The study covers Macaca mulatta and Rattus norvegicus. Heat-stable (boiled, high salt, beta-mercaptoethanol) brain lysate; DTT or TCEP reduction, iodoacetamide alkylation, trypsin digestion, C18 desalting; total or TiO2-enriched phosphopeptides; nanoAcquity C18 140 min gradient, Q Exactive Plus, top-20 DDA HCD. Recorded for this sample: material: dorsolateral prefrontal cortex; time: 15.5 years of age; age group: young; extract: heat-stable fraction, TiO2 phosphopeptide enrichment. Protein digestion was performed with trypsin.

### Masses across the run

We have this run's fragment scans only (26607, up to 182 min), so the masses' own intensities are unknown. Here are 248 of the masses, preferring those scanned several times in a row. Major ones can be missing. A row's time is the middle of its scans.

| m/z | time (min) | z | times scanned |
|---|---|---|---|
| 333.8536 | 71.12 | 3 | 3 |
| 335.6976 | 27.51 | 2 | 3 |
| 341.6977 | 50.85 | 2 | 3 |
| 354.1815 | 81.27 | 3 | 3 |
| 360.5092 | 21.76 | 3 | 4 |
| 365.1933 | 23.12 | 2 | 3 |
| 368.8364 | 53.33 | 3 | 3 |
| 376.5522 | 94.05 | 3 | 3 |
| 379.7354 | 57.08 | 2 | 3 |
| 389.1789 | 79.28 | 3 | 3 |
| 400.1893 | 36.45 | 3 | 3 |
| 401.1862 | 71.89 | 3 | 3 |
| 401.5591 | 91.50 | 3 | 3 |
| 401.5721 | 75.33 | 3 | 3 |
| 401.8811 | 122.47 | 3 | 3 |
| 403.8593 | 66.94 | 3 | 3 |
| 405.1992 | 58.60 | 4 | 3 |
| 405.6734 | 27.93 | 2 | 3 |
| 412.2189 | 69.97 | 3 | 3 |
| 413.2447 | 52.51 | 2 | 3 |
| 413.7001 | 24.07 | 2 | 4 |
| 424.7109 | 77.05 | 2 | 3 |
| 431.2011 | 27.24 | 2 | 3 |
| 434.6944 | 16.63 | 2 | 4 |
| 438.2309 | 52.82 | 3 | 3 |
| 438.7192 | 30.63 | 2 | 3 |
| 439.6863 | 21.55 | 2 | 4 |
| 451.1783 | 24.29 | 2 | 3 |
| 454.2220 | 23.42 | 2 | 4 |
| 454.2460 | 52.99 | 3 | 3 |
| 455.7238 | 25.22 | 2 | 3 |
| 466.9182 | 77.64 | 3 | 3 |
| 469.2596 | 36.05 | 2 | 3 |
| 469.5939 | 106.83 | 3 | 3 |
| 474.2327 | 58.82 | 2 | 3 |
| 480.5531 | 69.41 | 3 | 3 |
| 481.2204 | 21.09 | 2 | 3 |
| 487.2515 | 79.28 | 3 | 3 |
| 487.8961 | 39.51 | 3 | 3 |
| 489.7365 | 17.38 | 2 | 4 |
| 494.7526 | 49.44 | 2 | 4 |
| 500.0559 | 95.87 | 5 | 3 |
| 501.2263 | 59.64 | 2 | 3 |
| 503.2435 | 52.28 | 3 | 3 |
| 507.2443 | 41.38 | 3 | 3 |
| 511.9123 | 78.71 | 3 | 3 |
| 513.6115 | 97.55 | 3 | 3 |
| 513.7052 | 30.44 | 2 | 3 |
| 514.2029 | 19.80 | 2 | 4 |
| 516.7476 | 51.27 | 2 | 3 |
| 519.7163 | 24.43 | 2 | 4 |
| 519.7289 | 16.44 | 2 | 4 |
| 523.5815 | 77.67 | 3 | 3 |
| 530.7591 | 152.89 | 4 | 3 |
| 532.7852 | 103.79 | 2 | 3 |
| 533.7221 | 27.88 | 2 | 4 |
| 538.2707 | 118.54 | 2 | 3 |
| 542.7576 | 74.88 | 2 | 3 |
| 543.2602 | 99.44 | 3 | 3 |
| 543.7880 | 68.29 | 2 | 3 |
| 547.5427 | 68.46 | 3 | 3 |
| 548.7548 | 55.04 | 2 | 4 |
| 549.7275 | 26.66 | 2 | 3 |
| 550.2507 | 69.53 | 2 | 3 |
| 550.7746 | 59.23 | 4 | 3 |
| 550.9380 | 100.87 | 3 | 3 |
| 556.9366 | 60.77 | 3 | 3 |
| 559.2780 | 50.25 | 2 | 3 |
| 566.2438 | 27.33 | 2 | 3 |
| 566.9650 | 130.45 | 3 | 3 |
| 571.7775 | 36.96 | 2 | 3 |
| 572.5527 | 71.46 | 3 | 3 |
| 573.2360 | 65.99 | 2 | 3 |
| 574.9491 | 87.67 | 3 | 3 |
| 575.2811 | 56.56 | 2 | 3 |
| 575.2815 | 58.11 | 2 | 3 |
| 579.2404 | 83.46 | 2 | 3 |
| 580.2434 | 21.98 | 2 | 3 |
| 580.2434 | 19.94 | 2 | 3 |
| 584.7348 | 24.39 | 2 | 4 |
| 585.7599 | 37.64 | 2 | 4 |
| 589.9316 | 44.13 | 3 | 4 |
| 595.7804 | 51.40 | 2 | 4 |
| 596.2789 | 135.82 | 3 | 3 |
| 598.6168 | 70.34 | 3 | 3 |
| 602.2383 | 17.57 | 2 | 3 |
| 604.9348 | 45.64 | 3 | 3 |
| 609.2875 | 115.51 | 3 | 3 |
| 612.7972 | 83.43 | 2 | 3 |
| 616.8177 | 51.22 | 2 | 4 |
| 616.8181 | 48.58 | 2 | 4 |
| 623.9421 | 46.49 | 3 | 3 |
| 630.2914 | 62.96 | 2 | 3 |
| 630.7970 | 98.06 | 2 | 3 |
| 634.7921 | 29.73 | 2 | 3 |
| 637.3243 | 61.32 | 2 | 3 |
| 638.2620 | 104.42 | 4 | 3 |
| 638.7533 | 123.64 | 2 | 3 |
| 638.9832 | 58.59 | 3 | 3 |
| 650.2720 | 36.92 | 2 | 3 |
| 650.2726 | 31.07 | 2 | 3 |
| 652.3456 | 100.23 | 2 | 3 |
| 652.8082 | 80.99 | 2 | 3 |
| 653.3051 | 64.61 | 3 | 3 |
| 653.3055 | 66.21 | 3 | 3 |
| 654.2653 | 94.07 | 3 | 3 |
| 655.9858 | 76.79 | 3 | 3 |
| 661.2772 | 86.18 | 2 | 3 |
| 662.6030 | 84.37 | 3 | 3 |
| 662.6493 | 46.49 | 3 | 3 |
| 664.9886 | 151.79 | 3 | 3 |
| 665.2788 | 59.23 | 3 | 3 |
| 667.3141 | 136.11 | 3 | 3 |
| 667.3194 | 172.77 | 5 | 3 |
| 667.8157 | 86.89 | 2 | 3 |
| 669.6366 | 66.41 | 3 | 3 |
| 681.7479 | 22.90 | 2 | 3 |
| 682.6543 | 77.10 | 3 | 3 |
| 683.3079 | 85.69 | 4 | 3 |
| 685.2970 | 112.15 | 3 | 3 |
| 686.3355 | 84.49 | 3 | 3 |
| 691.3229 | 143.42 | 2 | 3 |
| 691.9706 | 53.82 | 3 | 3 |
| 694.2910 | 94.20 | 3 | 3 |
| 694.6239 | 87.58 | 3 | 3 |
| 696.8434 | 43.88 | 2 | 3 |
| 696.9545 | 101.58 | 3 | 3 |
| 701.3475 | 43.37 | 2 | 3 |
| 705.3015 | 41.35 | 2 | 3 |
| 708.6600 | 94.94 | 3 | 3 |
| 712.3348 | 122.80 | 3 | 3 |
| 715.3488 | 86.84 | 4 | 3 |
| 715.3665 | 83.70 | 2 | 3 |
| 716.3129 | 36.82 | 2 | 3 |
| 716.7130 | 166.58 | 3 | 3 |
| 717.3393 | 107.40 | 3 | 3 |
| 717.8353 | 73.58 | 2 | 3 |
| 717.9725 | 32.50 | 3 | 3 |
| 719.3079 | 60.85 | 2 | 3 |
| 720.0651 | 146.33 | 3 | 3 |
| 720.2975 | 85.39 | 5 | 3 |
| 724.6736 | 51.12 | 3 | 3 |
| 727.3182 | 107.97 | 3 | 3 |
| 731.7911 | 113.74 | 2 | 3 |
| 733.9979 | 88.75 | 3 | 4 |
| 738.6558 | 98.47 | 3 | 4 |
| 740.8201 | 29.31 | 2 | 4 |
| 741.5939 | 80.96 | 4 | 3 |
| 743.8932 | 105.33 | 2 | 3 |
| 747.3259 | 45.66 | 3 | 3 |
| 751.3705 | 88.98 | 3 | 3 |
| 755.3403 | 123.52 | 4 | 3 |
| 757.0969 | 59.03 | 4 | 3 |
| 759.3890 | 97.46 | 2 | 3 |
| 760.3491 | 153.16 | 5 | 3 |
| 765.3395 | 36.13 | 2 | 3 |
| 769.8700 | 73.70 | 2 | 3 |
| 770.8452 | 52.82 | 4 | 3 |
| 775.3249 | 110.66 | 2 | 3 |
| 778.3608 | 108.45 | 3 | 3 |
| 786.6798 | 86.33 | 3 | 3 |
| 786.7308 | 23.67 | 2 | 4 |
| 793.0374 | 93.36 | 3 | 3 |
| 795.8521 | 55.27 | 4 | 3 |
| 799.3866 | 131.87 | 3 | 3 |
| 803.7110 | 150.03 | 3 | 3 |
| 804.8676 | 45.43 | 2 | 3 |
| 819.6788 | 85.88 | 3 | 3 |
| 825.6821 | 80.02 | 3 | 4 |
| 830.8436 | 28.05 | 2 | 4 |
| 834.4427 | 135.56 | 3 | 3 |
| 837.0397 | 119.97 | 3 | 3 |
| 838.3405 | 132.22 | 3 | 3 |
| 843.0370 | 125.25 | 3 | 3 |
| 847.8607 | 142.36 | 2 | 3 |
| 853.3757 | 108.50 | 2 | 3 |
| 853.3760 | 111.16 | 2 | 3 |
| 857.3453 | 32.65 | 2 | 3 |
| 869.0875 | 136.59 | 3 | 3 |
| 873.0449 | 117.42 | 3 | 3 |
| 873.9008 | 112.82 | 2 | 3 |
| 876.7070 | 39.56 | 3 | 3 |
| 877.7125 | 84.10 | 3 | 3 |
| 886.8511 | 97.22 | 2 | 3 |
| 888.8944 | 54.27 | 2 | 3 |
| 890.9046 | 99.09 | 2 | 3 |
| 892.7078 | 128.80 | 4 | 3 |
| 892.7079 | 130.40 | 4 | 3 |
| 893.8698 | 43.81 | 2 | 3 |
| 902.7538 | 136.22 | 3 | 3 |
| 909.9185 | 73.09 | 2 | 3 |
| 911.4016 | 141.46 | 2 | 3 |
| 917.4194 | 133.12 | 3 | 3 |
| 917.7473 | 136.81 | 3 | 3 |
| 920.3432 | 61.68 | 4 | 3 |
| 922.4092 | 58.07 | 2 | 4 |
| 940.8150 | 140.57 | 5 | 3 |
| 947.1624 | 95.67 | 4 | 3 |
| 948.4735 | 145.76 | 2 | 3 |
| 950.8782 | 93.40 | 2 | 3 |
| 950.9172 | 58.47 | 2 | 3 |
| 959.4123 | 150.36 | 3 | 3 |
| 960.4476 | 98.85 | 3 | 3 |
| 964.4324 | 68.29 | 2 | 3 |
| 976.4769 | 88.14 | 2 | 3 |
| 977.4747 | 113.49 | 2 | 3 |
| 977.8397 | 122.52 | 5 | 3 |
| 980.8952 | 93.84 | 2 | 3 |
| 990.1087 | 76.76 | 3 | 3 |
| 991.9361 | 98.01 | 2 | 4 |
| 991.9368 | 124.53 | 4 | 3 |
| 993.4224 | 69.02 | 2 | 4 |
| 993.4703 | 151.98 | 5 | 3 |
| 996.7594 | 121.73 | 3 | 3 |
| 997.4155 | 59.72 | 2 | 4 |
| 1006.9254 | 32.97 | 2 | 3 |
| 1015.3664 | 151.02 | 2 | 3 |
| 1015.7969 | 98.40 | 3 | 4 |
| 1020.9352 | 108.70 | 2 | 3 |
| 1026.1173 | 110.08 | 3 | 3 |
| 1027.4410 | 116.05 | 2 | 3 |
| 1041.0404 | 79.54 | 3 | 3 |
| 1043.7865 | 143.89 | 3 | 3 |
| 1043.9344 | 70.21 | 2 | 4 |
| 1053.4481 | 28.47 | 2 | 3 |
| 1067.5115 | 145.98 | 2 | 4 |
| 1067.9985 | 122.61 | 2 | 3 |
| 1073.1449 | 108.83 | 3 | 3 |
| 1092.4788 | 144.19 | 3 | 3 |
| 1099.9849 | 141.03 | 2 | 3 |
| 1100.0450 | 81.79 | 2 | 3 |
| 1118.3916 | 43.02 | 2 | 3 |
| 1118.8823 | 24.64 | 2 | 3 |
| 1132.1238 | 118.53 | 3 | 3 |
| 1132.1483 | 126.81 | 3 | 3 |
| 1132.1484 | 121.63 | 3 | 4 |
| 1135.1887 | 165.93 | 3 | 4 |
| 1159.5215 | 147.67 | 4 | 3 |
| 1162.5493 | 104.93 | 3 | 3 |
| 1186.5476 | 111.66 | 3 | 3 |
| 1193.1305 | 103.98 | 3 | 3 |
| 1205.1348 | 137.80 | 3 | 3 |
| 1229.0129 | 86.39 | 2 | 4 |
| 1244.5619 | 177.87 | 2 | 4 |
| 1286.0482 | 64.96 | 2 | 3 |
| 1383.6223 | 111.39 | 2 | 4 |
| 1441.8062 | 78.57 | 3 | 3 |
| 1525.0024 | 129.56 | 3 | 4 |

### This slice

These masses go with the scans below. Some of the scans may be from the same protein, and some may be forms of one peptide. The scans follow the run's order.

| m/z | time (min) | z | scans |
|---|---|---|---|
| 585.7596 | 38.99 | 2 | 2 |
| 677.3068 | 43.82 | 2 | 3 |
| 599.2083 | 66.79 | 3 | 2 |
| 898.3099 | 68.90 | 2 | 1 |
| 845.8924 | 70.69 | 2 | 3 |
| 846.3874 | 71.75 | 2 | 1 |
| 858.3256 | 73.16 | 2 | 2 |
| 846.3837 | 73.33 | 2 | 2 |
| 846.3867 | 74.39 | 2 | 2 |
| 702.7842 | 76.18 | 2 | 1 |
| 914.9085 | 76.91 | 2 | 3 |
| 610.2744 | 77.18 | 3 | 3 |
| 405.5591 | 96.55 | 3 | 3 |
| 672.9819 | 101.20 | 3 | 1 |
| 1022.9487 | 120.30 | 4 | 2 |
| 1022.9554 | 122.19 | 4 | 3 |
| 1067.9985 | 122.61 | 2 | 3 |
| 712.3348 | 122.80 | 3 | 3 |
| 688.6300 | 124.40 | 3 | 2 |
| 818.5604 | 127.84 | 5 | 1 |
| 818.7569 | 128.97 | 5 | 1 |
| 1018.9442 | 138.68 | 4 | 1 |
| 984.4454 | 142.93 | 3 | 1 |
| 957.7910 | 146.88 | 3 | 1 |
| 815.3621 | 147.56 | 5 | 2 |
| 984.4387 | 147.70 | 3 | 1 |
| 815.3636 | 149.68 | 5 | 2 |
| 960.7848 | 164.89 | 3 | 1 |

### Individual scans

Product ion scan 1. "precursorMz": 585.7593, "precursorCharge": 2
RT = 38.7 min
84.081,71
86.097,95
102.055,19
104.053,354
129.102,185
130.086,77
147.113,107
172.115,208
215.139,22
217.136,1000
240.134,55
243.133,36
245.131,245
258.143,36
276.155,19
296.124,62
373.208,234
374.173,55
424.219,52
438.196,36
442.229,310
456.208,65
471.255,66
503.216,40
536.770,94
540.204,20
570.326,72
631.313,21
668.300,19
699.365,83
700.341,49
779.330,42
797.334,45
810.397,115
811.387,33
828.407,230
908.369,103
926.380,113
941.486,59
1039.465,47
Proposed sequence: MLEEKS(+79.97)PEK
Posterior probability: 0.99
Matched peaks: immonium K-NH3 84.081 | immonium L/I 86.097 | immonium E 102.055 | immonium M 104.053 | y_1-H2O 129.102 | y_1-NH3 130.086 | y_1 147.113 | int(LE-CO) 215.139 | a_2 217.136 | int(LE) 243.133 | b_2 245.131 | y_2-H2O 258.143 | y_2 276.155 | y_3 373.208 | b_3 374.173 | y_4-H3PO4 442.229 | y_8-H3PO4 2+ 471.255 | b_4 503.216 | prec-H3PO4 2+ 536.770 | y_4 540.204 | y_5-H3PO4 570.326 | b_5 631.313 | y_5 668.300 | y_6-H3PO4 699.365 | y_6-H2O 779.330 | y_7-H3PO4 828.407 | y_7-H2O 908.369 | y_7 926.380 | y_8-H3PO4 941.486 | y_8 1039.465

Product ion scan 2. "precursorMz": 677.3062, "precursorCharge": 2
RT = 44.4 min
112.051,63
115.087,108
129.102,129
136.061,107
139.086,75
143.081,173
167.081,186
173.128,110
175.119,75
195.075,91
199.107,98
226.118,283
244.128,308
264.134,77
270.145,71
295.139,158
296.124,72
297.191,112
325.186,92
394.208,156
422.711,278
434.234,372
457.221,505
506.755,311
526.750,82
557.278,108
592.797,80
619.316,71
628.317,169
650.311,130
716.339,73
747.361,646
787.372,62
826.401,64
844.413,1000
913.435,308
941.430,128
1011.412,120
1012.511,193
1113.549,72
Proposed sequence: AATVS(+79.97)PPTDGTTR
Posterior probability: 0.99
Matched peaks: a_2 115.087 | b_2 143.081 | y_1 175.119 | int(PT) 199.107 | b_3-H2O 226.118 | b_3 244.128 | b_4-H2O 325.186 | y_8 2+ 422.711 | y_4 434.234 | y_9-H3PO4 2+ 457.221 | y_10-H3PO4 2+ 506.755 | y_11-H3PO4 2+ 557.278 | y_12-H3PO4 2+ 592.797 | prec-H3PO4 2+ 628.317 | y_6 650.311 | y_7 747.361 | y_8-H2O 826.401 | y_8 844.413 | y_9-H3PO4 913.435 | y_9 1011.412 | y_10-H3PO4 1012.511 | y_11-H3PO4 1113.549

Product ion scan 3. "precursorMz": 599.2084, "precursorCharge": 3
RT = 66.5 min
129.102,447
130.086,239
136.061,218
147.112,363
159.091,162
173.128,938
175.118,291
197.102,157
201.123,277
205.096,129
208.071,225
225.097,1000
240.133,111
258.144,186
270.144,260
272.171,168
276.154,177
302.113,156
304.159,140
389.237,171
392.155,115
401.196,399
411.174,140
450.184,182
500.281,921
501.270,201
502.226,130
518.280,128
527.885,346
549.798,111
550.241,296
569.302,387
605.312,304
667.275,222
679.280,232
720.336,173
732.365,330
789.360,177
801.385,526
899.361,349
Proposed sequence: SHWDDS(+79.97)TS(+79.97)DSELEK
Posterior probability: 0.75
Other candidates: SHWDDS(+79.97)T(+79.97)SDSELEK (confidence 0.15); SHWDDST(+79.97)S(+79.97)DSELEK (confidence 0.10)
Matched peaks (top candidate): y_1-H2O 129.102 | y_1-NH3 130.086 | y_1 147.112 | immonium W 159.091 | a_2 197.102 | b_2 225.097 | y_2-H2O 258.144 | y_2 276.154 | y_3 389.237 | b_3 411.174 | y_4 518.280 | y_5 605.312 | y_6 720.336 | y_7-H3PO4 789.360

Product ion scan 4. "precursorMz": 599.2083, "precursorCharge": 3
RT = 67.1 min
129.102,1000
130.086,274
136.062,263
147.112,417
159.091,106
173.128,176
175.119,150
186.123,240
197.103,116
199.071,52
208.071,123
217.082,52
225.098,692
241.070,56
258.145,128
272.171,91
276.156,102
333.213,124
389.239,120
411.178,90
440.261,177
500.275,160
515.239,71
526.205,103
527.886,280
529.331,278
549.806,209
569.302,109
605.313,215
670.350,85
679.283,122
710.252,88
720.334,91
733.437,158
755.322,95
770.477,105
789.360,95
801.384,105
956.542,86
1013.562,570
Proposed sequence: SHWDDS(+79.97)TS(+79.97)DSELEK
Posterior probability: 0.70
Other candidates: SHWDDST(+79.97)S(+79.97)DSELEK (confidence 0.15); SHWDDS(+79.97)T(+79.97)SDSELEK (confidence 0.10)
Matched peaks (top candidate): y_1-H2O 129.102 | y_1-NH3 130.086 | y_1 147.112 | immonium W 159.091 | a_2 197.103 | b_2 225.098 | y_2-H2O 258.145 | y_2 276.156 | y_3 389.239 | b_3 411.178 | y_4-H2O 500.275 | b_4 526.205 | y_5 605.313 | b_6-H3PO4 710.252 | y_6 720.334 | y_7-H3PO4 789.360

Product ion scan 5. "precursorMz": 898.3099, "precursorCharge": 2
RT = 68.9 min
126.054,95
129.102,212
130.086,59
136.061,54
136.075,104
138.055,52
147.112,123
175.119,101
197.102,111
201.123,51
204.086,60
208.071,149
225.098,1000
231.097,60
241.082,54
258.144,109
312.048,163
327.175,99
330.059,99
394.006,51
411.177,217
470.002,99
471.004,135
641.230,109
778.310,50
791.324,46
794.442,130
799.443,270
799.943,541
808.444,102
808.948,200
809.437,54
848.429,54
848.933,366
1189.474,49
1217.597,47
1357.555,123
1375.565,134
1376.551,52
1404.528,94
Proposed sequence: SHWDDS(+79.97)TSDS(+79.97)ELEK
Posterior probability: 0.25
Other candidates: SHWDDSTS(+79.97)DS(+79.97)ELEK (confidence 0.25); SHWDDS(+79.97)TS(+79.97)DSELEK (confidence 0.15); SHWDDST(+79.97)SDS(+79.97)ELEK (confidence 0.10); anything else (confidence 0.25)
Matched peaks (top candidate): y_1-H2O 129.102 | y_1-NH3 130.086 | y_1 147.112 | a_2 197.102 | b_2 225.098 | y_2-H2O 258.144 | b_3 411.177 | b_5 641.230

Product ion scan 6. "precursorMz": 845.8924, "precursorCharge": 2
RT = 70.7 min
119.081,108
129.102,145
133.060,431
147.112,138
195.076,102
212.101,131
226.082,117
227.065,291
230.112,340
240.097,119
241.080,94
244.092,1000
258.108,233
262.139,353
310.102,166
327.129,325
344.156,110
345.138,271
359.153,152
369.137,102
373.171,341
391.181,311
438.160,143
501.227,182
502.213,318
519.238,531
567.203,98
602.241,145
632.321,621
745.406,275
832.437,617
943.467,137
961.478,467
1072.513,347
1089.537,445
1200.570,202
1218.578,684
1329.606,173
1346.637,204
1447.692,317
Proposed sequence: DQTQEQESLLQEDK
Posterior probability: 0.99
Matched peaks: y_1-H2O 129.102 | y_1 147.112 | int(QT-H2O) 212.101 | b_2-H2O 226.082 | b_2-NH3 227.065 | int(QT) 230.112 | int(QE-H2O) 240.097 | b_2 244.092 | int(QE) 258.108 | y_2 262.139 | b_3-H2O 327.129 | b_3 345.138 | int(TQE) 359.153 | y_3-H2O 373.171 | y_3 391.181 | y_4-H2O 501.227 | y_4-NH3 502.213 | y_4 519.238 | b_5 602.241 | y_5 632.321 | y_6 745.406 | y_7 832.437 | y_8-H2O 943.467 | y_8 961.478 | y_9-NH3 1072.513 | y_9 1089.537 | y_10-H2O 1200.570 | y_10 1218.578 | y_11-NH3 1329.606 | y_11 1346.637 | y_12 1447.692

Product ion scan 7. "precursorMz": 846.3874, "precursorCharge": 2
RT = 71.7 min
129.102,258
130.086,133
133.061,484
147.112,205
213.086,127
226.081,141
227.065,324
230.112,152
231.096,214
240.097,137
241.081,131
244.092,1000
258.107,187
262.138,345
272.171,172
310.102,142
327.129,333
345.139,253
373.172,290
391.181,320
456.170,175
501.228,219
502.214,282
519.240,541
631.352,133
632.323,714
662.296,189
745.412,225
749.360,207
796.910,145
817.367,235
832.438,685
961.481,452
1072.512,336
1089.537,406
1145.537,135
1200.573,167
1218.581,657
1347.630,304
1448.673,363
Against scan 6, this peptide measures about 0.99 Da heavier. The peaks in common include that scan's y_3, y_4, y_5, y_6, y_7, y_8, y_9 and y_10. Shifted by that mass: scan 6's y_11 to 1347.630, y_12 to 1448.673.
Proposed sequence: DQTQ(+0.98)EQESLLQEDK
Posterior probability: 0.98
Matched peaks: y_1-H2O 129.102 | y_1-NH3 130.086 | y_1 147.112 | int(TQ(+0.98)-H2O) 213.086 | b_2-H2O 226.081 | b_2-NH3 227.065 | int(QT) 230.112 | int(TQ(+0.98)) 231.096 | int(EQ-H2O) 240.097 | b_2 244.092 | int(EQ) 258.107 | y_2 262.138 | b_3-H2O 327.129 | b_3 345.139 | y_3-H2O 373.172 | y_3 391.181 | b_4-H2O 456.170 | y_4-H2O 501.228 | y_4-NH3 502.214 | y_4 519.240 | y_5 632.323 | y_6 745.412 | y_7 832.438 | y_8 961.481 | y_9-NH3 1072.512 | y_9 1089.537 | y_10-H2O 1200.573 | y_10 1218.581 | y_11 1347.630 | y_12 1448.673

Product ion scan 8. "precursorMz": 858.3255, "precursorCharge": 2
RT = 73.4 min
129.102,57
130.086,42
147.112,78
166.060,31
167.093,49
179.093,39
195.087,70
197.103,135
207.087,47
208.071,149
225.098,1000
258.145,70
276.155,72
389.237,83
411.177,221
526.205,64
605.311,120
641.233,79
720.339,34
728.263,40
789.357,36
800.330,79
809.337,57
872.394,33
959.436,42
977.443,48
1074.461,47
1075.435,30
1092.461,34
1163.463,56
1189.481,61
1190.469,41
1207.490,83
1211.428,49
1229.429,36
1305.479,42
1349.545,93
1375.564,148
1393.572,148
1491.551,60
Proposed sequence: SHWDDSTS(+79.97)DSELEK
Posterior probability: 0.80
Other candidates: SHWDDST(+79.97)SDSELEK (confidence 0.15)
Matched peaks (top candidate): y_1-H2O 129.102 | y_1-NH3 130.086 | y_1 147.112 | a_2 197.103 | b_2-H2O 207.087 | b_2 225.098 | y_2-H2O 258.145 | y_2 276.155 | y_3 389.237 | b_3 411.177 | b_4 526.205 | y_5 605.311 | b_5 641.233 | y_6 720.339 | b_6 728.263 | y_7-H3PO4 789.357 | prec-H3PO4 2+ 809.337 | y_9-H3PO4 977.443 | y_10-H3PO4 1092.461 | y_11-H3PO4 1207.490 | b_11-H3PO4 1229.429 | y_11 1305.479 | y_12-H3PO4 1393.572 | y_12 1491.551

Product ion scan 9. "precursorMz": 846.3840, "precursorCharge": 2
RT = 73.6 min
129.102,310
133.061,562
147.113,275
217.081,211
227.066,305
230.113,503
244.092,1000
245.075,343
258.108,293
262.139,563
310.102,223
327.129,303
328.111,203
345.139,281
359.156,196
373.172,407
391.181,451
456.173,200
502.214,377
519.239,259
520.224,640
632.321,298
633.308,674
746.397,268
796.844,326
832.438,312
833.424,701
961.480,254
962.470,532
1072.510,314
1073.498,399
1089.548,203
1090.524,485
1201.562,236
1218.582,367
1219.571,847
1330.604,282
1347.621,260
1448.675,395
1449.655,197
Same precursor as scan 7, but 2 min later. A modification may sit on another residue here, which would move the fragments between the two sites. Recurring here: scan 7's b_2, b_3, y_1, y_2, y_3, y_11 and y_12.
Proposed sequence: DQTQEQESLLQ(+0.98)EDK
Posterior probability: 0.98
Matched peaks: y_1-H2O 129.102 | y_1 147.113 | int(ES) 217.081 | b_2-NH3 227.066 | int(QT) 230.113 | b_2 244.092 | int(ED) 245.075 | int(QE) 258.108 | y_2 262.139 | b_3-H2O 327.129 | b_3-NH3 328.111 | b_3 345.139 | int(TQE) 359.156 | y_3-H2O 373.172 | y_3 391.181 | b_4-NH3 456.173 | y_4-H2O 502.214 | y_4 520.224 | y_5 633.308 | y_6 746.397 | y_7 833.424 | y_8 962.470 | y_9-H2O 1072.510 | y_9-NH3 1073.498 | y_9 1090.524 | y_10-H2O 1201.562 | y_10 1219.571 | y_11-NH3 1330.604 | y_11 1347.621 | y_12 1448.675

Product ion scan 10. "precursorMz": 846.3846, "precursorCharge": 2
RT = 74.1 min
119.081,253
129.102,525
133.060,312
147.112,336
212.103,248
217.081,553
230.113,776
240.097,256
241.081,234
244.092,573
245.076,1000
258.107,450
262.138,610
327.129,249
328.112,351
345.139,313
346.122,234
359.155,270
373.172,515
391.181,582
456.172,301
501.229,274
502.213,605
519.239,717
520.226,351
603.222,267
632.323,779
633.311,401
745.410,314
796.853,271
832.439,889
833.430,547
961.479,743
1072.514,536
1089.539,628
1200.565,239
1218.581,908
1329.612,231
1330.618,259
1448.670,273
The same precursor as scan 9. A modification may sit on another residue here, which would move the fragments between the two sites. Shared peaks include that scan's b_2, b_3, y_1, y_2, y_3 and y_12.
Proposed sequence: DQTQ(+0.98)EQESLLQEDK
Posterior probability: 0.80
Other candidates: DQ(+0.98)TQEQESLLQEDK (confidence 0.15)
Matched peaks (top candidate): y_1-H2O 129.102 | y_1 147.112 | int(QT-H2O) 212.103 | int(ES) 217.081 | int(QT) 230.113 | int(EQ-H2O) 240.097 | b_2 244.092 | int(ED) 245.076 | int(EQ) 258.107 | y_2 262.138 | b_3-H2O 327.129 | b_3-NH3 328.112 | b_3 345.139 | int(QTQ(+0.98)) 359.155 | y_3-H2O 373.172 | y_3 391.181 | b_4-H2O 456.172 | y_4-H2O 501.229 | y_4-NH3 502.213 | y_4 519.239 | b_5 603.222 | y_5 632.323 | y_6 745.410 | y_7 832.439 | y_8 961.479 | y_9-NH3 1072.514 | y_9 1089.539 | y_10-H2O 1200.565 | y_10 1218.581 | y_11-H2O 1329.612 | y_11-H2O 13C 1330.618 | y_12 1448.670

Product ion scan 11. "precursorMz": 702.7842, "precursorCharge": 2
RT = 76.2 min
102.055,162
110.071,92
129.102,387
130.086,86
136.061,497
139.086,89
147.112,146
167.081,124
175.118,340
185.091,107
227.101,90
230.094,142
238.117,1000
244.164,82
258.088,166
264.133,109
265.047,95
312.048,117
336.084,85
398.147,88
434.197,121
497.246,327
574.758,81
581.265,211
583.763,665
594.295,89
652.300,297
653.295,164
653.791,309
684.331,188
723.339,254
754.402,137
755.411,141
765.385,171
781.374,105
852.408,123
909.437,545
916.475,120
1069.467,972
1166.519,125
Proposed sequence: S(+79.97)APC(+57.02)GSLAFSGDR
Posterior probability: 0.99
Matched peaks: y_1 175.118 | int(PC(+57.02)-CO) 230.094 | b_3-H3PO4 238.117 | int(PC(+57.02)) 258.088 | b_4-H3PO4 398.147 | y_4 434.197 | y_11-H2O 2+ 574.758 | y_5 581.265 | y_11 2+ 583.763 | y_6 652.300 | prec-H3PO4 2+ 653.791 | y_7 765.385 | y_8 852.408 | y_9 909.437 | y_10 1069.467 | y_11 1166.519

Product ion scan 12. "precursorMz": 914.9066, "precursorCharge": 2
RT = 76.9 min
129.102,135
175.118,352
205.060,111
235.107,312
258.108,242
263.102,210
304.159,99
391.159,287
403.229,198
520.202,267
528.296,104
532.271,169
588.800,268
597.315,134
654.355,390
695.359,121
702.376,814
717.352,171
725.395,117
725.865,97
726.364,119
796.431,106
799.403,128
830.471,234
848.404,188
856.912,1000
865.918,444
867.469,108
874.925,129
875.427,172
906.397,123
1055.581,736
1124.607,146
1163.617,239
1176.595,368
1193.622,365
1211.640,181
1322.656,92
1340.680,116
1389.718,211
Proposed sequence: DFQESS(+79.97)PQKGLEVER
Posterior probability: 0.95
Matched peaks: y_1 175.118 | a_2 235.107 | int(QE) 258.108 | b_2 263.102 | y_2 304.159 | b_3 391.159 | y_3 403.229 | b_4 520.202 | y_9 2+ 528.296 | y_4 532.271 | y_6 702.376 | y_7 830.471 | prec-H3PO4 2+ 865.918 | prec-NH3 2+ 906.397 | y_9 1055.581 | y_10-H3PO4 1124.607 | y_11-H3PO4 1211.640 | y_12-H3PO4 1340.680

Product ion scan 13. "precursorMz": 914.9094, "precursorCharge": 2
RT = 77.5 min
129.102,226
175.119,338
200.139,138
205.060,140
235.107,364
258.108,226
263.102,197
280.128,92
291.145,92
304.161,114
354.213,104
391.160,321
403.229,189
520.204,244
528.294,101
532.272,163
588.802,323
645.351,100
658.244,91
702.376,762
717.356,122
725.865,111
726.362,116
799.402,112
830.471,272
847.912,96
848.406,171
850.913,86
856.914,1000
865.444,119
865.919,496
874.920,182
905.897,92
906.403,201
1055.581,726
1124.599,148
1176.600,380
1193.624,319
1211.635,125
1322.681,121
Same precursor as scan 12. Recurring here: scan 12's y_1, y_2, y_3, y_4, y_6, y_7, y_9 and y_9 2+.
Proposed sequence: DFQESS(+79.97)PQKGLEVER
Posterior probability: 0.98
Matched peaks: y_1 175.119 | a_2 235.107 | int(QE) 258.108 | b_2 263.102 | y_2 304.161 | int(PQK) 354.213 | b_3 391.160 | y_3 403.229 | b_4 520.204 | y_9 2+ 528.294 | y_4 532.272 | y_5 645.351 | y_6 702.376 | y_7 830.471 | prec-H3PO4 2+ 865.919 | prec-H2O 2+ 905.897 | y_9 1055.581 | y_10-H3PO4 1124.599 | y_11-H3PO4 1211.635

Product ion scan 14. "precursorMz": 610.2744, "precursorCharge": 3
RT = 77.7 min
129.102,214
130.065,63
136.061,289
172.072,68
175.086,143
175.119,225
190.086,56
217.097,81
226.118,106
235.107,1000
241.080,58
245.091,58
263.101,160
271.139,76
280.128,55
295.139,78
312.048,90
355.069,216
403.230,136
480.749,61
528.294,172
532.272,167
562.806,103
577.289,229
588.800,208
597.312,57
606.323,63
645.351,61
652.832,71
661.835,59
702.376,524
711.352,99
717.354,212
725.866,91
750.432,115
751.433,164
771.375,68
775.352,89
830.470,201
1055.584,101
The same neutral mass as scan 12, in a different charge state. Recurring here: scan 12's b_2, y_1, y_3, y_4, y_6, y_7, y_9 and y_9 2+.
Proposed sequence: DFQESS(+79.97)PQKGLEVER
Posterior probability: 0.95
Matched peaks: y_1 175.119 | int(PQ) 226.118 | a_2 235.107 | b_2-H2O 245.091 | b_2 263.101 | y_3 403.230 | y_9 2+ 528.294 | y_4 532.272 | y_10-H3PO4 2+ 562.806 | y_11-H3PO4 2+ 606.323 | y_5 645.351 | y_6 702.376 | y_13-NH3 2+ 775.352 | y_7 830.470 | y_9 1055.584

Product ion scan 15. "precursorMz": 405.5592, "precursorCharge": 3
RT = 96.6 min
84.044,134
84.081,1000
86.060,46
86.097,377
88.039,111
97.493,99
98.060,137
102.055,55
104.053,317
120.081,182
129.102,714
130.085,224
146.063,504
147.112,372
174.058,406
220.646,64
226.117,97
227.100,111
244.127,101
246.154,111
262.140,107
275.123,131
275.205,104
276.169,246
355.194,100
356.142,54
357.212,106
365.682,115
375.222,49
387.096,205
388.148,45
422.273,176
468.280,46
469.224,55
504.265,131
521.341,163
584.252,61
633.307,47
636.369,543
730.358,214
Proposed sequence: KDKIPEEIDK
Posterior probability: 0.99
Matched peaks: immonium E-H2O 84.044 | immonium K-NH3 84.081 | immonium L/I 86.097 | immonium D 88.039 | immonium E 102.055 | y_1-H2O 129.102 | y_1-NH3 130.085 | y_1 147.112 | b_2-H2O 226.117 | b_2-NH3 227.100 | b_2 244.127 | y_2 262.140 | b_3-NH3 355.194 | int(PEE) 356.142 | y_3-H2O 357.212 | y_6 2+ 365.682 | y_3 375.222 | b_4-NH3 468.280 | int(IPEE) 469.224 | y_4 504.265 | int(PEEID) 584.252 | y_5 633.307 | y_6 730.358

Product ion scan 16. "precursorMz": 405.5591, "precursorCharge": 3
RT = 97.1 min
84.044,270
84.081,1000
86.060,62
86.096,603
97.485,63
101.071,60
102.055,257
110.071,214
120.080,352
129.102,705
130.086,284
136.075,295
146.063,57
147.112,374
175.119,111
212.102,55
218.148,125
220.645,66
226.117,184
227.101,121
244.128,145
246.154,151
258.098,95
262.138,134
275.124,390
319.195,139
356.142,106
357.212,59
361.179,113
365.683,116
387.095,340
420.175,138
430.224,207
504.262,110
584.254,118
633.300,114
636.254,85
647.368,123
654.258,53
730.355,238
Same precursor as scan 15. The peaks in common include that scan's b_2, y_1, y_2, y_4, y_5, y_6 and y_6 2+.
Proposed sequence: KDKIPEEIDK
Posterior probability: 0.99
Matched peaks: immonium E-H2O 84.044 | immonium K-NH3 84.081 | immonium L/I 86.096 | immonium E 102.055 | y_1-H2O 129.102 | y_1-NH3 130.086 | y_1 147.112 | b_2-H2O 226.117 | b_2-NH3 227.101 | b_2 244.128 | y_2 262.138 | int(PEE) 356.142 | y_3-H2O 357.212 | y_6 2+ 365.683 | y_4 504.262 | int(PEEID) 584.254 | y_5 633.300 | y_6 730.355

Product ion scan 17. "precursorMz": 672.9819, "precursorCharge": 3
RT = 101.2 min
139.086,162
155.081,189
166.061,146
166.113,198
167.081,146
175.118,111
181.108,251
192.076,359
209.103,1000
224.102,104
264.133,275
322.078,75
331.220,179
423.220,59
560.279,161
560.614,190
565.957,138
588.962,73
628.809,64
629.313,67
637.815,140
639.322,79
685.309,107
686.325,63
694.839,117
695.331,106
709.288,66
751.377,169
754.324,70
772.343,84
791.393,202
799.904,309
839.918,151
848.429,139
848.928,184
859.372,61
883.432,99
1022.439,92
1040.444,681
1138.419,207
Proposed sequence: GPS(+79.97)PPLNGNILSC(+57.02)SPDRR
Posterior probability: 0.90
Matched peaks: b_2 155.081 | y_2 2+ 166.113 | y_1 175.118 | b_3-H3PO4 224.102 | b_3 322.078 | y_2 331.220 | y_15 3+ 565.957 | y_11-H2O 2+ 628.809 | y_11-H2O 2+ 13C 629.313 | y_11 2+ 637.815 | y_12-NH3 2+ 686.325 | y_12 2+ 694.839 | y_13 2+ 751.377 | y_6-H2O 772.343 | y_14-NH3 2+ 791.393 | y_14 2+ 799.904 | y_15-NH3 2+ 839.918 | y_15 2+ 848.429 | y_15 2+ 13C 848.928

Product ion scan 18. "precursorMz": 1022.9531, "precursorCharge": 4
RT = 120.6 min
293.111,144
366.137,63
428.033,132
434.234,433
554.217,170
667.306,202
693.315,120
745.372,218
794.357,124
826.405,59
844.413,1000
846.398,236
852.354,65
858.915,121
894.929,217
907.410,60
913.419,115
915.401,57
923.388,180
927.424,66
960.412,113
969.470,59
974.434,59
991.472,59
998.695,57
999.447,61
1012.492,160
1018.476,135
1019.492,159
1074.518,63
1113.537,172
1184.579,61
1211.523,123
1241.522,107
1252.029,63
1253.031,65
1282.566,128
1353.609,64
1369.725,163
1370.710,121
Proposed sequence: EETGHLMQAEDTSHHAAPM(+15.99)SVPEPHAATVS(+79.97)PPTDGTTR
Posterior probability: 0.85
Other candidates: anything else (confidence 0.15)
Matched peaks: y_4 434.234 | b_5 554.217 | b_6 667.306 | y_15-H3PO4 2+ 745.372 | y_15 2+ 794.357 | y_8-H2O 826.405 | y_8 844.413 | b_15 2+ 852.354 | y_17 2+ 907.410 | b_17 2+ 923.388 | y_10-H3PO4 1012.492 | y_11-H3PO4 1113.537 | y_12-H3PO4 1184.579 | y_11 1211.523 | b_11 1241.522 | y_12 1282.566 | y_13 1353.609

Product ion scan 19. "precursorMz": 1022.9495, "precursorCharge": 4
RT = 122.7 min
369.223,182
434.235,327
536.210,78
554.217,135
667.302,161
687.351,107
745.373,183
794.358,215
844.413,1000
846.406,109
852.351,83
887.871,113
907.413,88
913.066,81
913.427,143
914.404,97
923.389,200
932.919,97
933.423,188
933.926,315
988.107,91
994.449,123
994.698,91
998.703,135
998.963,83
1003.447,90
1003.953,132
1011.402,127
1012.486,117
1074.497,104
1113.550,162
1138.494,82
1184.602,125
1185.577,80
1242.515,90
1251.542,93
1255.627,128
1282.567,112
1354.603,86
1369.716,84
Same precursor as scan 18, but 2 min later. Recurring here: scan 18's b_6, b_15 2+, b_17 2+, y_4, y_8, y_12, y_15 2+ and y_17 2+.
Proposed sequence: EETGHLMQAEDTSHHAAPM(+15.99)SVPEPHAATVS(+79.97)PPTDGTTR
Posterior probability: 0.90
Matched peaks: y_4 434.235 | b_5-H2O 536.210 | b_5 554.217 | b_6 667.302 | y_15-H3PO4 2+ 745.373 | y_15 2+ 794.358 | y_8 844.413 | b_15 2+ 852.351 | b_16 2+ 887.871 | y_17 2+ 907.413 | y_9-H3PO4 913.427 | b_17 2+ 923.389 | y_9 1011.402 | y_10-H3PO4 1012.486 | y_11-H3PO4 1113.550 | b_21 2+ 1138.494 | y_12-H3PO4 1184.602 | b_23-H2O 2+ 1242.515 | b_23 2+ 1251.542 | y_13-H3PO4 1255.627 | y_12 1282.567

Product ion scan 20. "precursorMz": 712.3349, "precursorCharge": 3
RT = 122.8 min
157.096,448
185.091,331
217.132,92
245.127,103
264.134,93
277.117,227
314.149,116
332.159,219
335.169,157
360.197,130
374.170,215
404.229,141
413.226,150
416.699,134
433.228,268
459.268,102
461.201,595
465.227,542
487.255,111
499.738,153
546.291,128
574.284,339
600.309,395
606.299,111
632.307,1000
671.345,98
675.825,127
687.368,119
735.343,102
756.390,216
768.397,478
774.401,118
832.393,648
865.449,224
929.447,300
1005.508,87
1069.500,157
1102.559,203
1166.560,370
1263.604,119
Proposed sequence: SPFEIISPPAS(+79.97)PPEM(+15.99)VGQR
Posterior probability: 0.99
Matched peaks: a_2 157.096 | b_2 185.091 | int(PF-CO) 217.132 | int(PF) 245.127 | int(FE) 277.117 | b_3-H2O 314.149 | b_3 332.159 | y_3 360.197 | int(PFE) 374.170 | y_7 2+ 416.699 | y_8-CH4SO 2+ 433.228 | y_4 459.268 | b_4 461.201 | y_8 2+ 465.227 | int(PFEI) 487.255 | y_9-H3PO4 2+ 499.738 | a_5 546.291 | b_5 574.284 | y_5 606.299 | y_12-H3PO4 2+ 632.307 | y_6-CH4SO 671.345 | y_13-H3PO4 2+ 675.825 | b_6 687.368 | y_6 735.343 | b_7-H2O 756.390 | y_7-CH4SO 768.397 | b_7 774.401 | y_7 832.393 | y_8-CH4SO 865.449 | y_8 929.447 | y_10-H3PO4 1069.500 | y_11-H3PO4 1166.560 | y_12-H3PO4 1263.604

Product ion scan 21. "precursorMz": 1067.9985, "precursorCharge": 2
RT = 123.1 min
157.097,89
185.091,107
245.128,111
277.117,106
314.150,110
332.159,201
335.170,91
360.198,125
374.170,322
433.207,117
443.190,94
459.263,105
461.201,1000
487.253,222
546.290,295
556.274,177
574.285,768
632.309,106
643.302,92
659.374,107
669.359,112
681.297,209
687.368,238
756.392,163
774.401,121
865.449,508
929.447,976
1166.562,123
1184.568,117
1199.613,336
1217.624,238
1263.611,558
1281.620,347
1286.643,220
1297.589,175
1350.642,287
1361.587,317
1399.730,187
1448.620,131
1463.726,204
Same neutral mass as scan 20, in a different charge state and at about the same time. The peaks in common include scan 20's b_3, b_4, b_5, b_6, b_7, y_3, y_4 and y_8.
Proposed sequence: SPFEIISPPAS(+79.97)PPEM(+15.99)VGQR
Posterior probability: 0.99
Matched peaks: a_2 157.097 | b_2 185.091 | int(PF) 245.128 | int(FE) 277.117 | b_3-H2O 314.150 | b_3 332.159 | y_3 360.198 | int(PFE) 374.170 | a_4 433.207 | b_4-H2O 443.190 | y_4 459.263 | b_4 461.201 | int(PFEI) 487.253 | a_5 546.290 | b_5-H2O 556.274 | b_5 574.285 | y_12-H3PO4 2+ 632.309 | a_6 659.374 | b_6-H2O 669.359 | y_12 2+ 681.297 | b_6 687.368 | b_7-H2O 756.392 | b_7 774.401 | y_8-CH4SO 865.449 | y_8 929.447 | y_11-H3PO4 1166.562 | y_12-H3PO4 1263.611 | y_12-CH4SO 1297.589 | y_13-H3PO4 1350.642 | y_12 1361.587 | y_13 1448.620 | y_14-H3PO4 1463.726

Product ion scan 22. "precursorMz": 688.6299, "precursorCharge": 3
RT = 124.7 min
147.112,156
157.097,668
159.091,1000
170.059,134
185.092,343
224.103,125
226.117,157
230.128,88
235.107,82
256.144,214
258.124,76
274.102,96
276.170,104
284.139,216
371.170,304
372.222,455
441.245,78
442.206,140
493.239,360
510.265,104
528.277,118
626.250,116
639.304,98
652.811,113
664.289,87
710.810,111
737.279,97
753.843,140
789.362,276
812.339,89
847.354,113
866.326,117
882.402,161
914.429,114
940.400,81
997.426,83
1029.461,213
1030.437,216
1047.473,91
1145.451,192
Proposed sequence: SPWASDFKDFQESS(+79.97)PQK
Posterior probability: 0.95
Other candidates: SPWASDFKDFQES(+79.97)SPQK (confidence 0.05)
Matched peaks (top candidate): y_1 147.112 | a_2 157.097 | immonium W 159.091 | b_2 185.092 | int(PQ) 226.117 | int(WA-CO) 230.128 | int(PW-CO) 256.144 | int(WA) 258.124 | int(ASD) 274.102 | int(FK) 276.170 | int(PW) 284.139 | b_3 371.170 | y_3 372.222 | y_4-H3PO4 441.245 | b_4 442.206 | y_5-H3PO4 528.277 | y_5 626.250 | y_11 2+ 710.810 | y_6-H2O 737.279 | y_14 2+ 847.354 | y_7-NH3 866.326 | y_15 2+ 940.400 | y_8 1030.437 | y_9-H3PO4 1047.473 | y_9 1145.451

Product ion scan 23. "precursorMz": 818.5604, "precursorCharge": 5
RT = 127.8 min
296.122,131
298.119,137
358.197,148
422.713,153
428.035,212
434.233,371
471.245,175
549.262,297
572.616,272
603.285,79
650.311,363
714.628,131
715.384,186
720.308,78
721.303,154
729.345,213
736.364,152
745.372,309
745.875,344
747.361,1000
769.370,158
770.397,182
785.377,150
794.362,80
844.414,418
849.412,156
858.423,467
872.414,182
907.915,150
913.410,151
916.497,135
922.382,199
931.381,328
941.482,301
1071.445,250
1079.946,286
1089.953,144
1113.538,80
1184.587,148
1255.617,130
Same neutral mass as scan 19, at another charge, but 5 min later. A modification may sit on another residue here, which would move the fragments between the two sites. Recurring here: that scan's y_4, y_8 and y_15 2+.
Proposed sequence: EETGHLM(+15.99)QAEDTSHHAAPMSVPEPHAATVS(+79.97)PPTDGTTR
Posterior probability: 0.70
Other candidates: EETGHLM(+15.99)QAEDTSHHAAPMSVPEPHAAT(+79.97)VSPPTDGTTR (confidence 0.15); anything else (confidence 0.15)
Matched peaks (top candidate): y_8 2+ 422.713 | y_4 434.233 | y_5 549.262 | int(PEPHAA) 603.285 | y_6 650.311 | y_7-H2O 729.345 | y_15-H3PO4 2+ 745.372 | y_15-H3PO4 2+ 13C 745.875 | y_7 747.361 | y_15 2+ 794.362 | y_8 844.414 | y_17-H3PO4 2+ 858.423 | b_17-H2O 2+ 922.382 | b_17 2+ 931.381 | b_20-H2O 2+ 1079.946 | y_11-H3PO4 1113.538 | y_12-H3PO4 1184.587 | y_13-H3PO4 1255.617

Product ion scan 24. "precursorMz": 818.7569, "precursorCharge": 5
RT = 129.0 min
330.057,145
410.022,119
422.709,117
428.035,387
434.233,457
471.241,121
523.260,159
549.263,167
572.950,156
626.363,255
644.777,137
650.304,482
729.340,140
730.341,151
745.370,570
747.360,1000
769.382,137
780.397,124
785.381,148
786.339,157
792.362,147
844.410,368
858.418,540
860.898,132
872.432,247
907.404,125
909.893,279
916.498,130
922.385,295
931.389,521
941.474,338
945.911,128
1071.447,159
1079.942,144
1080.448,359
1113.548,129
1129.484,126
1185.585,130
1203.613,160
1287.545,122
Proposed sequence: EETGHLM(+15.99)QAEDTSHHAAPMSVPEPHAATVS(+79.97)PPTDGTTR with an M+1 precursor
Posterior probability: 0.50
Other candidates: EETGHLM(+15.99)QAEDTSHHAAPMSVPEPHAAT(+79.97)VSPPTDGTTR with an M+1 precursor (confidence 0.10); anything else (confidence 0.40)
Matched peaks (top candidate): y_8 2+ 422.709 | y_4 434.233 | y_5 549.263 | y_6 650.304 | y_15-H3PO4 2+ 745.370 | y_7 747.360 | y_8 844.410 | y_17-H3PO4 2+ 858.418 | y_17 2+ 907.404 | b_17-H2O 2+ 922.385 | b_17 2+ 931.389 | b_20-H2O 2+ 1079.942 | b_20-H2O 2+ 13C 1080.448 | y_11-H3PO4 1113.548 | b_21-H2O 2+ 1129.484

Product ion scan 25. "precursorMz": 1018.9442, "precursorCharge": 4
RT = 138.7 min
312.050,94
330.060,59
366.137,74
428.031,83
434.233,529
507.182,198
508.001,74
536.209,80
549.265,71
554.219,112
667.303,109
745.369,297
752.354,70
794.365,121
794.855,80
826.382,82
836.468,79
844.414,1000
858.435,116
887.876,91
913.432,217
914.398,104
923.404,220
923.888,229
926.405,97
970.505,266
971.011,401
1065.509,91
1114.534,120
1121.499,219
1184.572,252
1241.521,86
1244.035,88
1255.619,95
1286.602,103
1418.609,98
Relative to scan 19, the neutral mass is about 16.02 Da lighter. Recurring here: scan 19's b_5, b_6, b_16 2+, b_17 2+, y_4, y_8 and y_15 2+.
Proposed sequence: EETGHLMQAEDTSHHAAPMSVPEPHAATVS(+79.97)PPTDGTTR
Posterior probability: 0.90
Matched peaks: y_4 434.233 | b_5-H2O 536.209 | y_5 549.265 | b_5 554.219 | b_6 667.303 | y_15-H3PO4 2+ 745.369 | y_15 2+ 794.365 | y_8 844.414 | y_17-H3PO4 2+ 858.435 | b_16 2+ 887.876 | y_9-H3PO4 913.432 | b_17-H2O 2+ 914.398 | b_17 2+ 923.404 | b_8 926.405 | y_21-H3PO4 2+ 1065.509 | b_21-H2O 2+ 1121.499 | y_12-H3PO4 1184.572 | b_11 1241.521 | y_13-H3PO4 1255.619

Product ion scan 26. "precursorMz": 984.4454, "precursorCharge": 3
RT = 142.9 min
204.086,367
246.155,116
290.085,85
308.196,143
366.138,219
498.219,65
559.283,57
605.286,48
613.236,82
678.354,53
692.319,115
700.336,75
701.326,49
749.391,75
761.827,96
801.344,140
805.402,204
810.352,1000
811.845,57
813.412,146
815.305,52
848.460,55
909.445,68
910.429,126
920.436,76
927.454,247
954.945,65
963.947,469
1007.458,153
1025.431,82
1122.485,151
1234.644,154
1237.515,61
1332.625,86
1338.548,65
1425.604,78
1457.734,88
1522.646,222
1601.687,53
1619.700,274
Proposed sequence: GELS(+79.97)PSFLNPPLPPSTDDSDLSTEEAR
Posterior probability: 0.80
Other candidates: GELSPS(+79.97)FLNPPLPPSTDDSDLSTEEAR (confidence 0.15)
Matched peaks (top candidate): y_2 246.155 | int(PPL) 308.196 | int(PPSTD) 498.219 | int(PSFLN) 559.283 | y_5 605.286 | y_6 692.319 | y_14 2+ 761.827 | y_15-H2O 2+ 801.344 | y_7 805.402 | y_15 2+ 810.352 | b_8-H3PO4 813.412 | y_8 920.436 | b_9-H3PO4 927.454 | y_18-H2O 2+ 954.945 | y_18 2+ 963.947 | y_9 1007.458 | b_9 1025.431 | b_10 1122.485 | b_12-H3PO4 1234.644 | y_11 1237.515 | b_12 1332.625 | y_13 1425.604 | y_14 1522.646 | y_15-H2O 1601.687 | y_15 1619.700

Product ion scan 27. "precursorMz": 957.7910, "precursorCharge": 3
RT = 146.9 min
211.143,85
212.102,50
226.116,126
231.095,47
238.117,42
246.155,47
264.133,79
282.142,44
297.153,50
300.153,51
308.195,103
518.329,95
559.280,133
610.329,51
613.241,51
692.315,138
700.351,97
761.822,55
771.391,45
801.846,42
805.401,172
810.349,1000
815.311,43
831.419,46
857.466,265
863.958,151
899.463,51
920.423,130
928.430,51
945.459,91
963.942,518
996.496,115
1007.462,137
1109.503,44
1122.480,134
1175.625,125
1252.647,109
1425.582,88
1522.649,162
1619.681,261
Proposed sequence: GELSPSFLNPPLPPSTDDSDLSTEEAR
Posterior probability: 0.90
Matched peaks: int(PL) 211.143 | int(NP) 212.102 | int(TE) 231.095 | y_2 246.155 | b_3-H2O 282.142 | b_3 300.153 | int(PPL) 308.195 | int(PSFLN) 559.280 | int(PPSTDD) 613.241 | y_6 692.315 | y_14 2+ 761.822 | y_7 805.401 | y_15 2+ 810.349 | b_8 831.419 | y_8 920.423 | b_9-NH3 928.430 | b_9 945.459 | y_18 2+ 963.942 | y_9 1007.462 | y_10 1122.480 | b_12 1252.647 | y_13 1425.582 | y_14 1522.649 | y_15 1619.681

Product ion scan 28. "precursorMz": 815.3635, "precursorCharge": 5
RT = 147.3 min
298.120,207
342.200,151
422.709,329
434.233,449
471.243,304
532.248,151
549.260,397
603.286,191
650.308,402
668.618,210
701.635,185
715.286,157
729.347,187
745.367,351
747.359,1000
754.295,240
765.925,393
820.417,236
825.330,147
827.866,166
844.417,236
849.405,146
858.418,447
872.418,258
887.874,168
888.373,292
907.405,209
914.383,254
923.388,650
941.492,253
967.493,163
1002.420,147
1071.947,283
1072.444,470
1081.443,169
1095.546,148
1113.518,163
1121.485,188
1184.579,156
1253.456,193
Same neutral mass as scan 25, at another charge, but 9 min later. Shared peaks include that scan's b_16 2+, b_17 2+, y_4, y_5 and y_8.
Proposed sequence: EETGHLMQAEDTSHHAAPMSVPEPHAATVS(+79.97)PPTDGTTR
Posterior probability: 0.70
Other candidates: EETGHLMQAEDTSHHAAPMSVPEPHAAT(+79.97)VSPPTDGTTR (confidence 0.15)
Matched peaks (top candidate): y_8 2+ 422.709 | y_4 434.233 | int(PEPHA) 532.248 | y_5 549.260 | int(PEPHAA) 603.286 | y_6 650.308 | y_7-H2O 729.347 | y_15-H3PO4 2+ 745.367 | y_7 747.359 | y_8 844.417 | y_17-H3PO4 2+ 858.418 | b_16 2+ 887.874 | b_16 2+ 13C 888.373 | y_17 2+ 907.405 | b_17-H2O 2+ 914.383 | b_17 2+ 923.388 | b_20-H2O 2+ 1071.947 | b_20-NH3 2+ 1072.444 | b_21-H2O 2+ 1121.485 | y_12-H3PO4 1184.579

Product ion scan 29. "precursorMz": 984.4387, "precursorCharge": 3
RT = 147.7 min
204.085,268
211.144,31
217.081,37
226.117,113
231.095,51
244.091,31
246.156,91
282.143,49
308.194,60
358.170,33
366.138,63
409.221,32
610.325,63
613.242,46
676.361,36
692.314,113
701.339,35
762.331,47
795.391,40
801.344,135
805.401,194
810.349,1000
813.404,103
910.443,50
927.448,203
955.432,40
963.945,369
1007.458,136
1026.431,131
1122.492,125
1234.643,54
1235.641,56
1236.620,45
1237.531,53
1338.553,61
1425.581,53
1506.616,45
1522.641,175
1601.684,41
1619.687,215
Compared with scan 27, this peptide measures about 79.94 Da heavier. Recurring here: that scan's y_6, y_7, y_9, y_13, y_14, y_15, y_15 2+ and y_18 2+.
Proposed sequence: GELS(+79.97)PSFLNPPLPPSTDDSDLSTEEAR
Posterior probability: 0.70
Other candidates: GELSPS(+79.97)FLNPPLPPSTDDSDLSTEEAR (confidence 0.15)
Matched peaks (top candidate): int(PL) 211.144 | int(TD) 217.081 | int(TE) 231.095 | y_2 246.156 | b_3-H2O 282.143 | int(PPL) 308.194 | y_3-NH3 358.170 | int(PPSTDD) 613.242 | y_6 692.314 | y_15-H2O 2+ 801.344 | y_7 805.401 | y_15 2+ 810.349 | b_8-H3PO4 813.404 | b_9-H3PO4 927.448 | y_18-NH3 2+ 955.432 | y_18 2+ 963.945 | y_9 1007.458 | b_10 1122.492 | b_12-H3PO4 1234.643 | b_12-H3PO4 13C 1235.641 | y_11 1237.531 | y_12 1338.553 | y_13 1425.581 | y_14 1522.641 | y_15-H2O 1601.684 | y_15 1619.687

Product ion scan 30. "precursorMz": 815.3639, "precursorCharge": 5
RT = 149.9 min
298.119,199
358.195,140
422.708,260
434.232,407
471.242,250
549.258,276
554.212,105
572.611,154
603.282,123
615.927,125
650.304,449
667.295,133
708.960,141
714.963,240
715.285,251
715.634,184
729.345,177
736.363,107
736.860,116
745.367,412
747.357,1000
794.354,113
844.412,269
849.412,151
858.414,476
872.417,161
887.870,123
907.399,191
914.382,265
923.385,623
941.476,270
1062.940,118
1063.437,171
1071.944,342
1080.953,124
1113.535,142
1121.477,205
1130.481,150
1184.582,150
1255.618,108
The same neutral mass as scan 25, in a different charge state, but 11 min later. The peaks in common include scan 25's b_5, b_6, b_16 2+, b_17 2+, y_4, y_5, y_8 and y_15 2+.
Proposed sequence: EETGHLMQAEDTSHHAAPMSVPEPHAATVS(+79.97)PPTDGTTR
Posterior probability: 0.80
Other candidates: EETGHLMQAEDTSHHAAPMSVPEPHAAT(+79.97)VSPPTDGTTR (confidence 0.10)
Matched peaks (top candidate): y_8 2+ 422.708 | y_4 434.232 | y_5 549.258 | b_5 554.212 | int(PEPHAA) 603.282 | b_17 3+ 615.927 | y_6 650.304 | b_6 667.295 | b_13 2+ 715.285 | y_7-H2O 729.345 | y_15-H3PO4 2+ 745.367 | y_7 747.357 | y_15 2+ 794.354 | y_8 844.412 | y_17-H3PO4 2+ 858.414 | b_16 2+ 887.870 | y_17 2+ 907.399 | b_17-H2O 2+ 914.382 | b_17 2+ 923.385 | b_20-H2O 2+ 1071.944 | b_20 2+ 1080.953 | y_11-H3PO4 1113.535 | b_21-H2O 2+ 1121.477 | b_21 2+ 1130.481 | y_12-H3PO4 1184.582 | y_13-H3PO4 1255.618

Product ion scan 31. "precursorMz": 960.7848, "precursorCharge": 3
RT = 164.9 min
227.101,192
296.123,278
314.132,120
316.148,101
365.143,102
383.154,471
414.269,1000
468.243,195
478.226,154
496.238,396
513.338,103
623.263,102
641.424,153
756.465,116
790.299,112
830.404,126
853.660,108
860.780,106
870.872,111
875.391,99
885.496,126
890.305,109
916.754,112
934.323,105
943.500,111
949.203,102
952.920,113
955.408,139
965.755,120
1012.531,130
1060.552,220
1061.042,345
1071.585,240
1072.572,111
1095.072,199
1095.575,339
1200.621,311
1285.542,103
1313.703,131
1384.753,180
Proposed sequence: S(+79.97)PESLPS(+79.97)PALEDIAIEWEDKVPGLK
Posterior probability: 0.65
Other candidates: SPES(+79.97)LPS(+79.97)PALEDIAIEWEDKVPGLK (confidence 0.35)
Matched peaks (top candidate): int(PE) 227.101 | b_3-H3PO4 296.123 | int(PES) 314.132 | b_4-H3PO4 383.154 | y_4 414.269 | b_5-H3PO4 496.238 | y_5 513.338 | y_6 641.424 | y_7 756.465 | y_8 885.496 | y_9 1071.585 | y_20-H3PO4 2+ 1095.072 | y_20-H3PO4 2+ 13C 1095.575 | y_10 1200.621 | b_12-H3PO4 1285.542 | y_11 1313.703 | y_12 1384.753

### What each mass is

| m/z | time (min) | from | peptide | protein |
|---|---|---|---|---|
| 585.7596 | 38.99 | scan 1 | MLEEKS(+79.97)PEK | Microtubule associated protein 1A (G7MX09) |
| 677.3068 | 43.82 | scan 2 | AATVS(+79.97)PPTDGTTR | Microtubule associated protein 1A (G7MX09) |
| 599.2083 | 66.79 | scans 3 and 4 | SHWDDS(+79.97)TS(+79.97)DSELEK (site uncertain) | Microtubule associated protein 1A (G7MX09) |
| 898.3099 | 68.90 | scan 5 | SHWDDS(+79.97)TSDS(+79.97)ELEK (only a guess) | Microtubule associated protein 1A (G7MX09), if the peptide is right |
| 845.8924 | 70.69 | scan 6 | DQTQEQESLLQEDK | Microtubule associated protein 1A (G7MX09) |
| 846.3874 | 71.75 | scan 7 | DQTQ(+0.98)EQESLLQEDK | Microtubule associated protein 1A (G7MX09) |
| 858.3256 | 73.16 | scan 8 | SHWDDSTS(+79.97)DSELEK (site uncertain) | Microtubule associated protein 1A (G7MX09) |
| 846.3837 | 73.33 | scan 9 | DQTQEQESLLQ(+0.98)EDK | Microtubule associated protein 1A (G7MX09) |
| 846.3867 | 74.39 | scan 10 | DQTQ(+0.98)EQESLLQEDK (site uncertain) | Microtubule associated protein 1A (G7MX09) |
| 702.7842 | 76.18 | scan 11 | S(+79.97)APC(+57.02)GSLAFSGDR | Microtubule associated protein 1A (G7MX09) |
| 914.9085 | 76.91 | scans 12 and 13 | DFQESS(+79.97)PQKGLEVER | Microtubule associated protein 1A (G7MX09) |
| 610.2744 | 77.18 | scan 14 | DFQESS(+79.97)PQKGLEVER | Microtubule associated protein 1A (G7MX09) |
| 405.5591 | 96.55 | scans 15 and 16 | KDKIPEEIDK | Microtubule associated protein 1A (G7MX09) |
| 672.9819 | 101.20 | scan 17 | GPS(+79.97)PPLNGNILSC(+57.02)SPDRR | Microtubule associated protein 1A (G7MX09) |
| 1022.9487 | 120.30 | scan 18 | EETGHLMQAEDTSHHAAPM(+15.99)SVPEPHAATVS(+79.97)PPTDGTTR | Microtubule associated protein 1A (G7MX09) |
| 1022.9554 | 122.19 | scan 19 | EETGHLMQAEDTSHHAAPM(+15.99)SVPEPHAATVS(+79.97)PPTDGTTR | Microtubule associated protein 1A (G7MX09) |
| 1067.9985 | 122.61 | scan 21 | SPFEIISPPAS(+79.97)PPEM(+15.99)VGQR | Microtubule associated protein 1A (G7MX09) |
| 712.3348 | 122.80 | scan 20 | SPFEIISPPAS(+79.97)PPEM(+15.99)VGQR | Microtubule associated protein 1A (G7MX09) |
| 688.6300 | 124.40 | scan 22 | SPWASDFKDFQESS(+79.97)PQK (site uncertain) | Microtubule associated protein 1A (G7MX09) |
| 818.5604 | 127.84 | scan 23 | EETGHLM(+15.99)QAEDTSHHAAPMSVPEPHAATVS(+79.97)PPTDGTTR (site uncertain) | Microtubule associated protein 1A (G7MX09) |
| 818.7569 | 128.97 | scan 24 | EETGHLM(+15.99)QAEDTSHHAAPMSVPEPHAATVS(+79.97)PPTDGTTR with an M+1 precursor (uncertain) | Microtubule associated protein 1A (G7MX09), if the peptide is right |
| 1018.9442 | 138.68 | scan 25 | EETGHLMQAEDTSHHAAPMSVPEPHAATVS(+79.97)PPTDGTTR | Microtubule associated protein 1A (G7MX09) |
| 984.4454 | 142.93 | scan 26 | GELS(+79.97)PSFLNPPLPPSTDDSDLSTEEAR (site uncertain) | Microtubule associated protein 1A (G7MX09) |
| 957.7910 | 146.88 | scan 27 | GELSPSFLNPPLPPSTDDSDLSTEEAR | Microtubule associated protein 1A (G7MX09) |
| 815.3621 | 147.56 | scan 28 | EETGHLMQAEDTSHHAAPMSVPEPHAATVS(+79.97)PPTDGTTR (site uncertain) | Microtubule associated protein 1A (G7MX09) |
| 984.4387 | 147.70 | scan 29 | GELS(+79.97)PSFLNPPLPPSTDDSDLSTEEAR (site uncertain) | Microtubule associated protein 1A (G7MX09) |
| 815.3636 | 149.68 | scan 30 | EETGHLMQAEDTSHHAAPMSVPEPHAATVS(+79.97)PPTDGTTR (site uncertain) | Microtubule associated protein 1A (G7MX09) |
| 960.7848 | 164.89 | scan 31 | S(+79.97)PESLPS(+79.97)PALEDIAIEWEDKVPGLK (site uncertain) | Microtubule associated protein 1A (G7MX09) |

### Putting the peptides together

- Scans 1, 2, 3, 4, 6, 7, 8, 9, 10, 11, 12, 13, 14, 15, 16, 17, 18, 19, 20, 21, 22, 23, 25, 26, 27, 28, 29, 30 and 31: 13 peptides of Microtubule associated protein 1A (EGK_17426, G7MX09). These scans cover residues 1473-1510, 1564-1588, 1769-1778, 1857-1870, 1876-1884, 2030-2052, 2072-2090, 2353-2370, 2380-2393, 2469-2481 and 2727-2753 of its 2992 residues. Scans 5 and 24 may belong here too.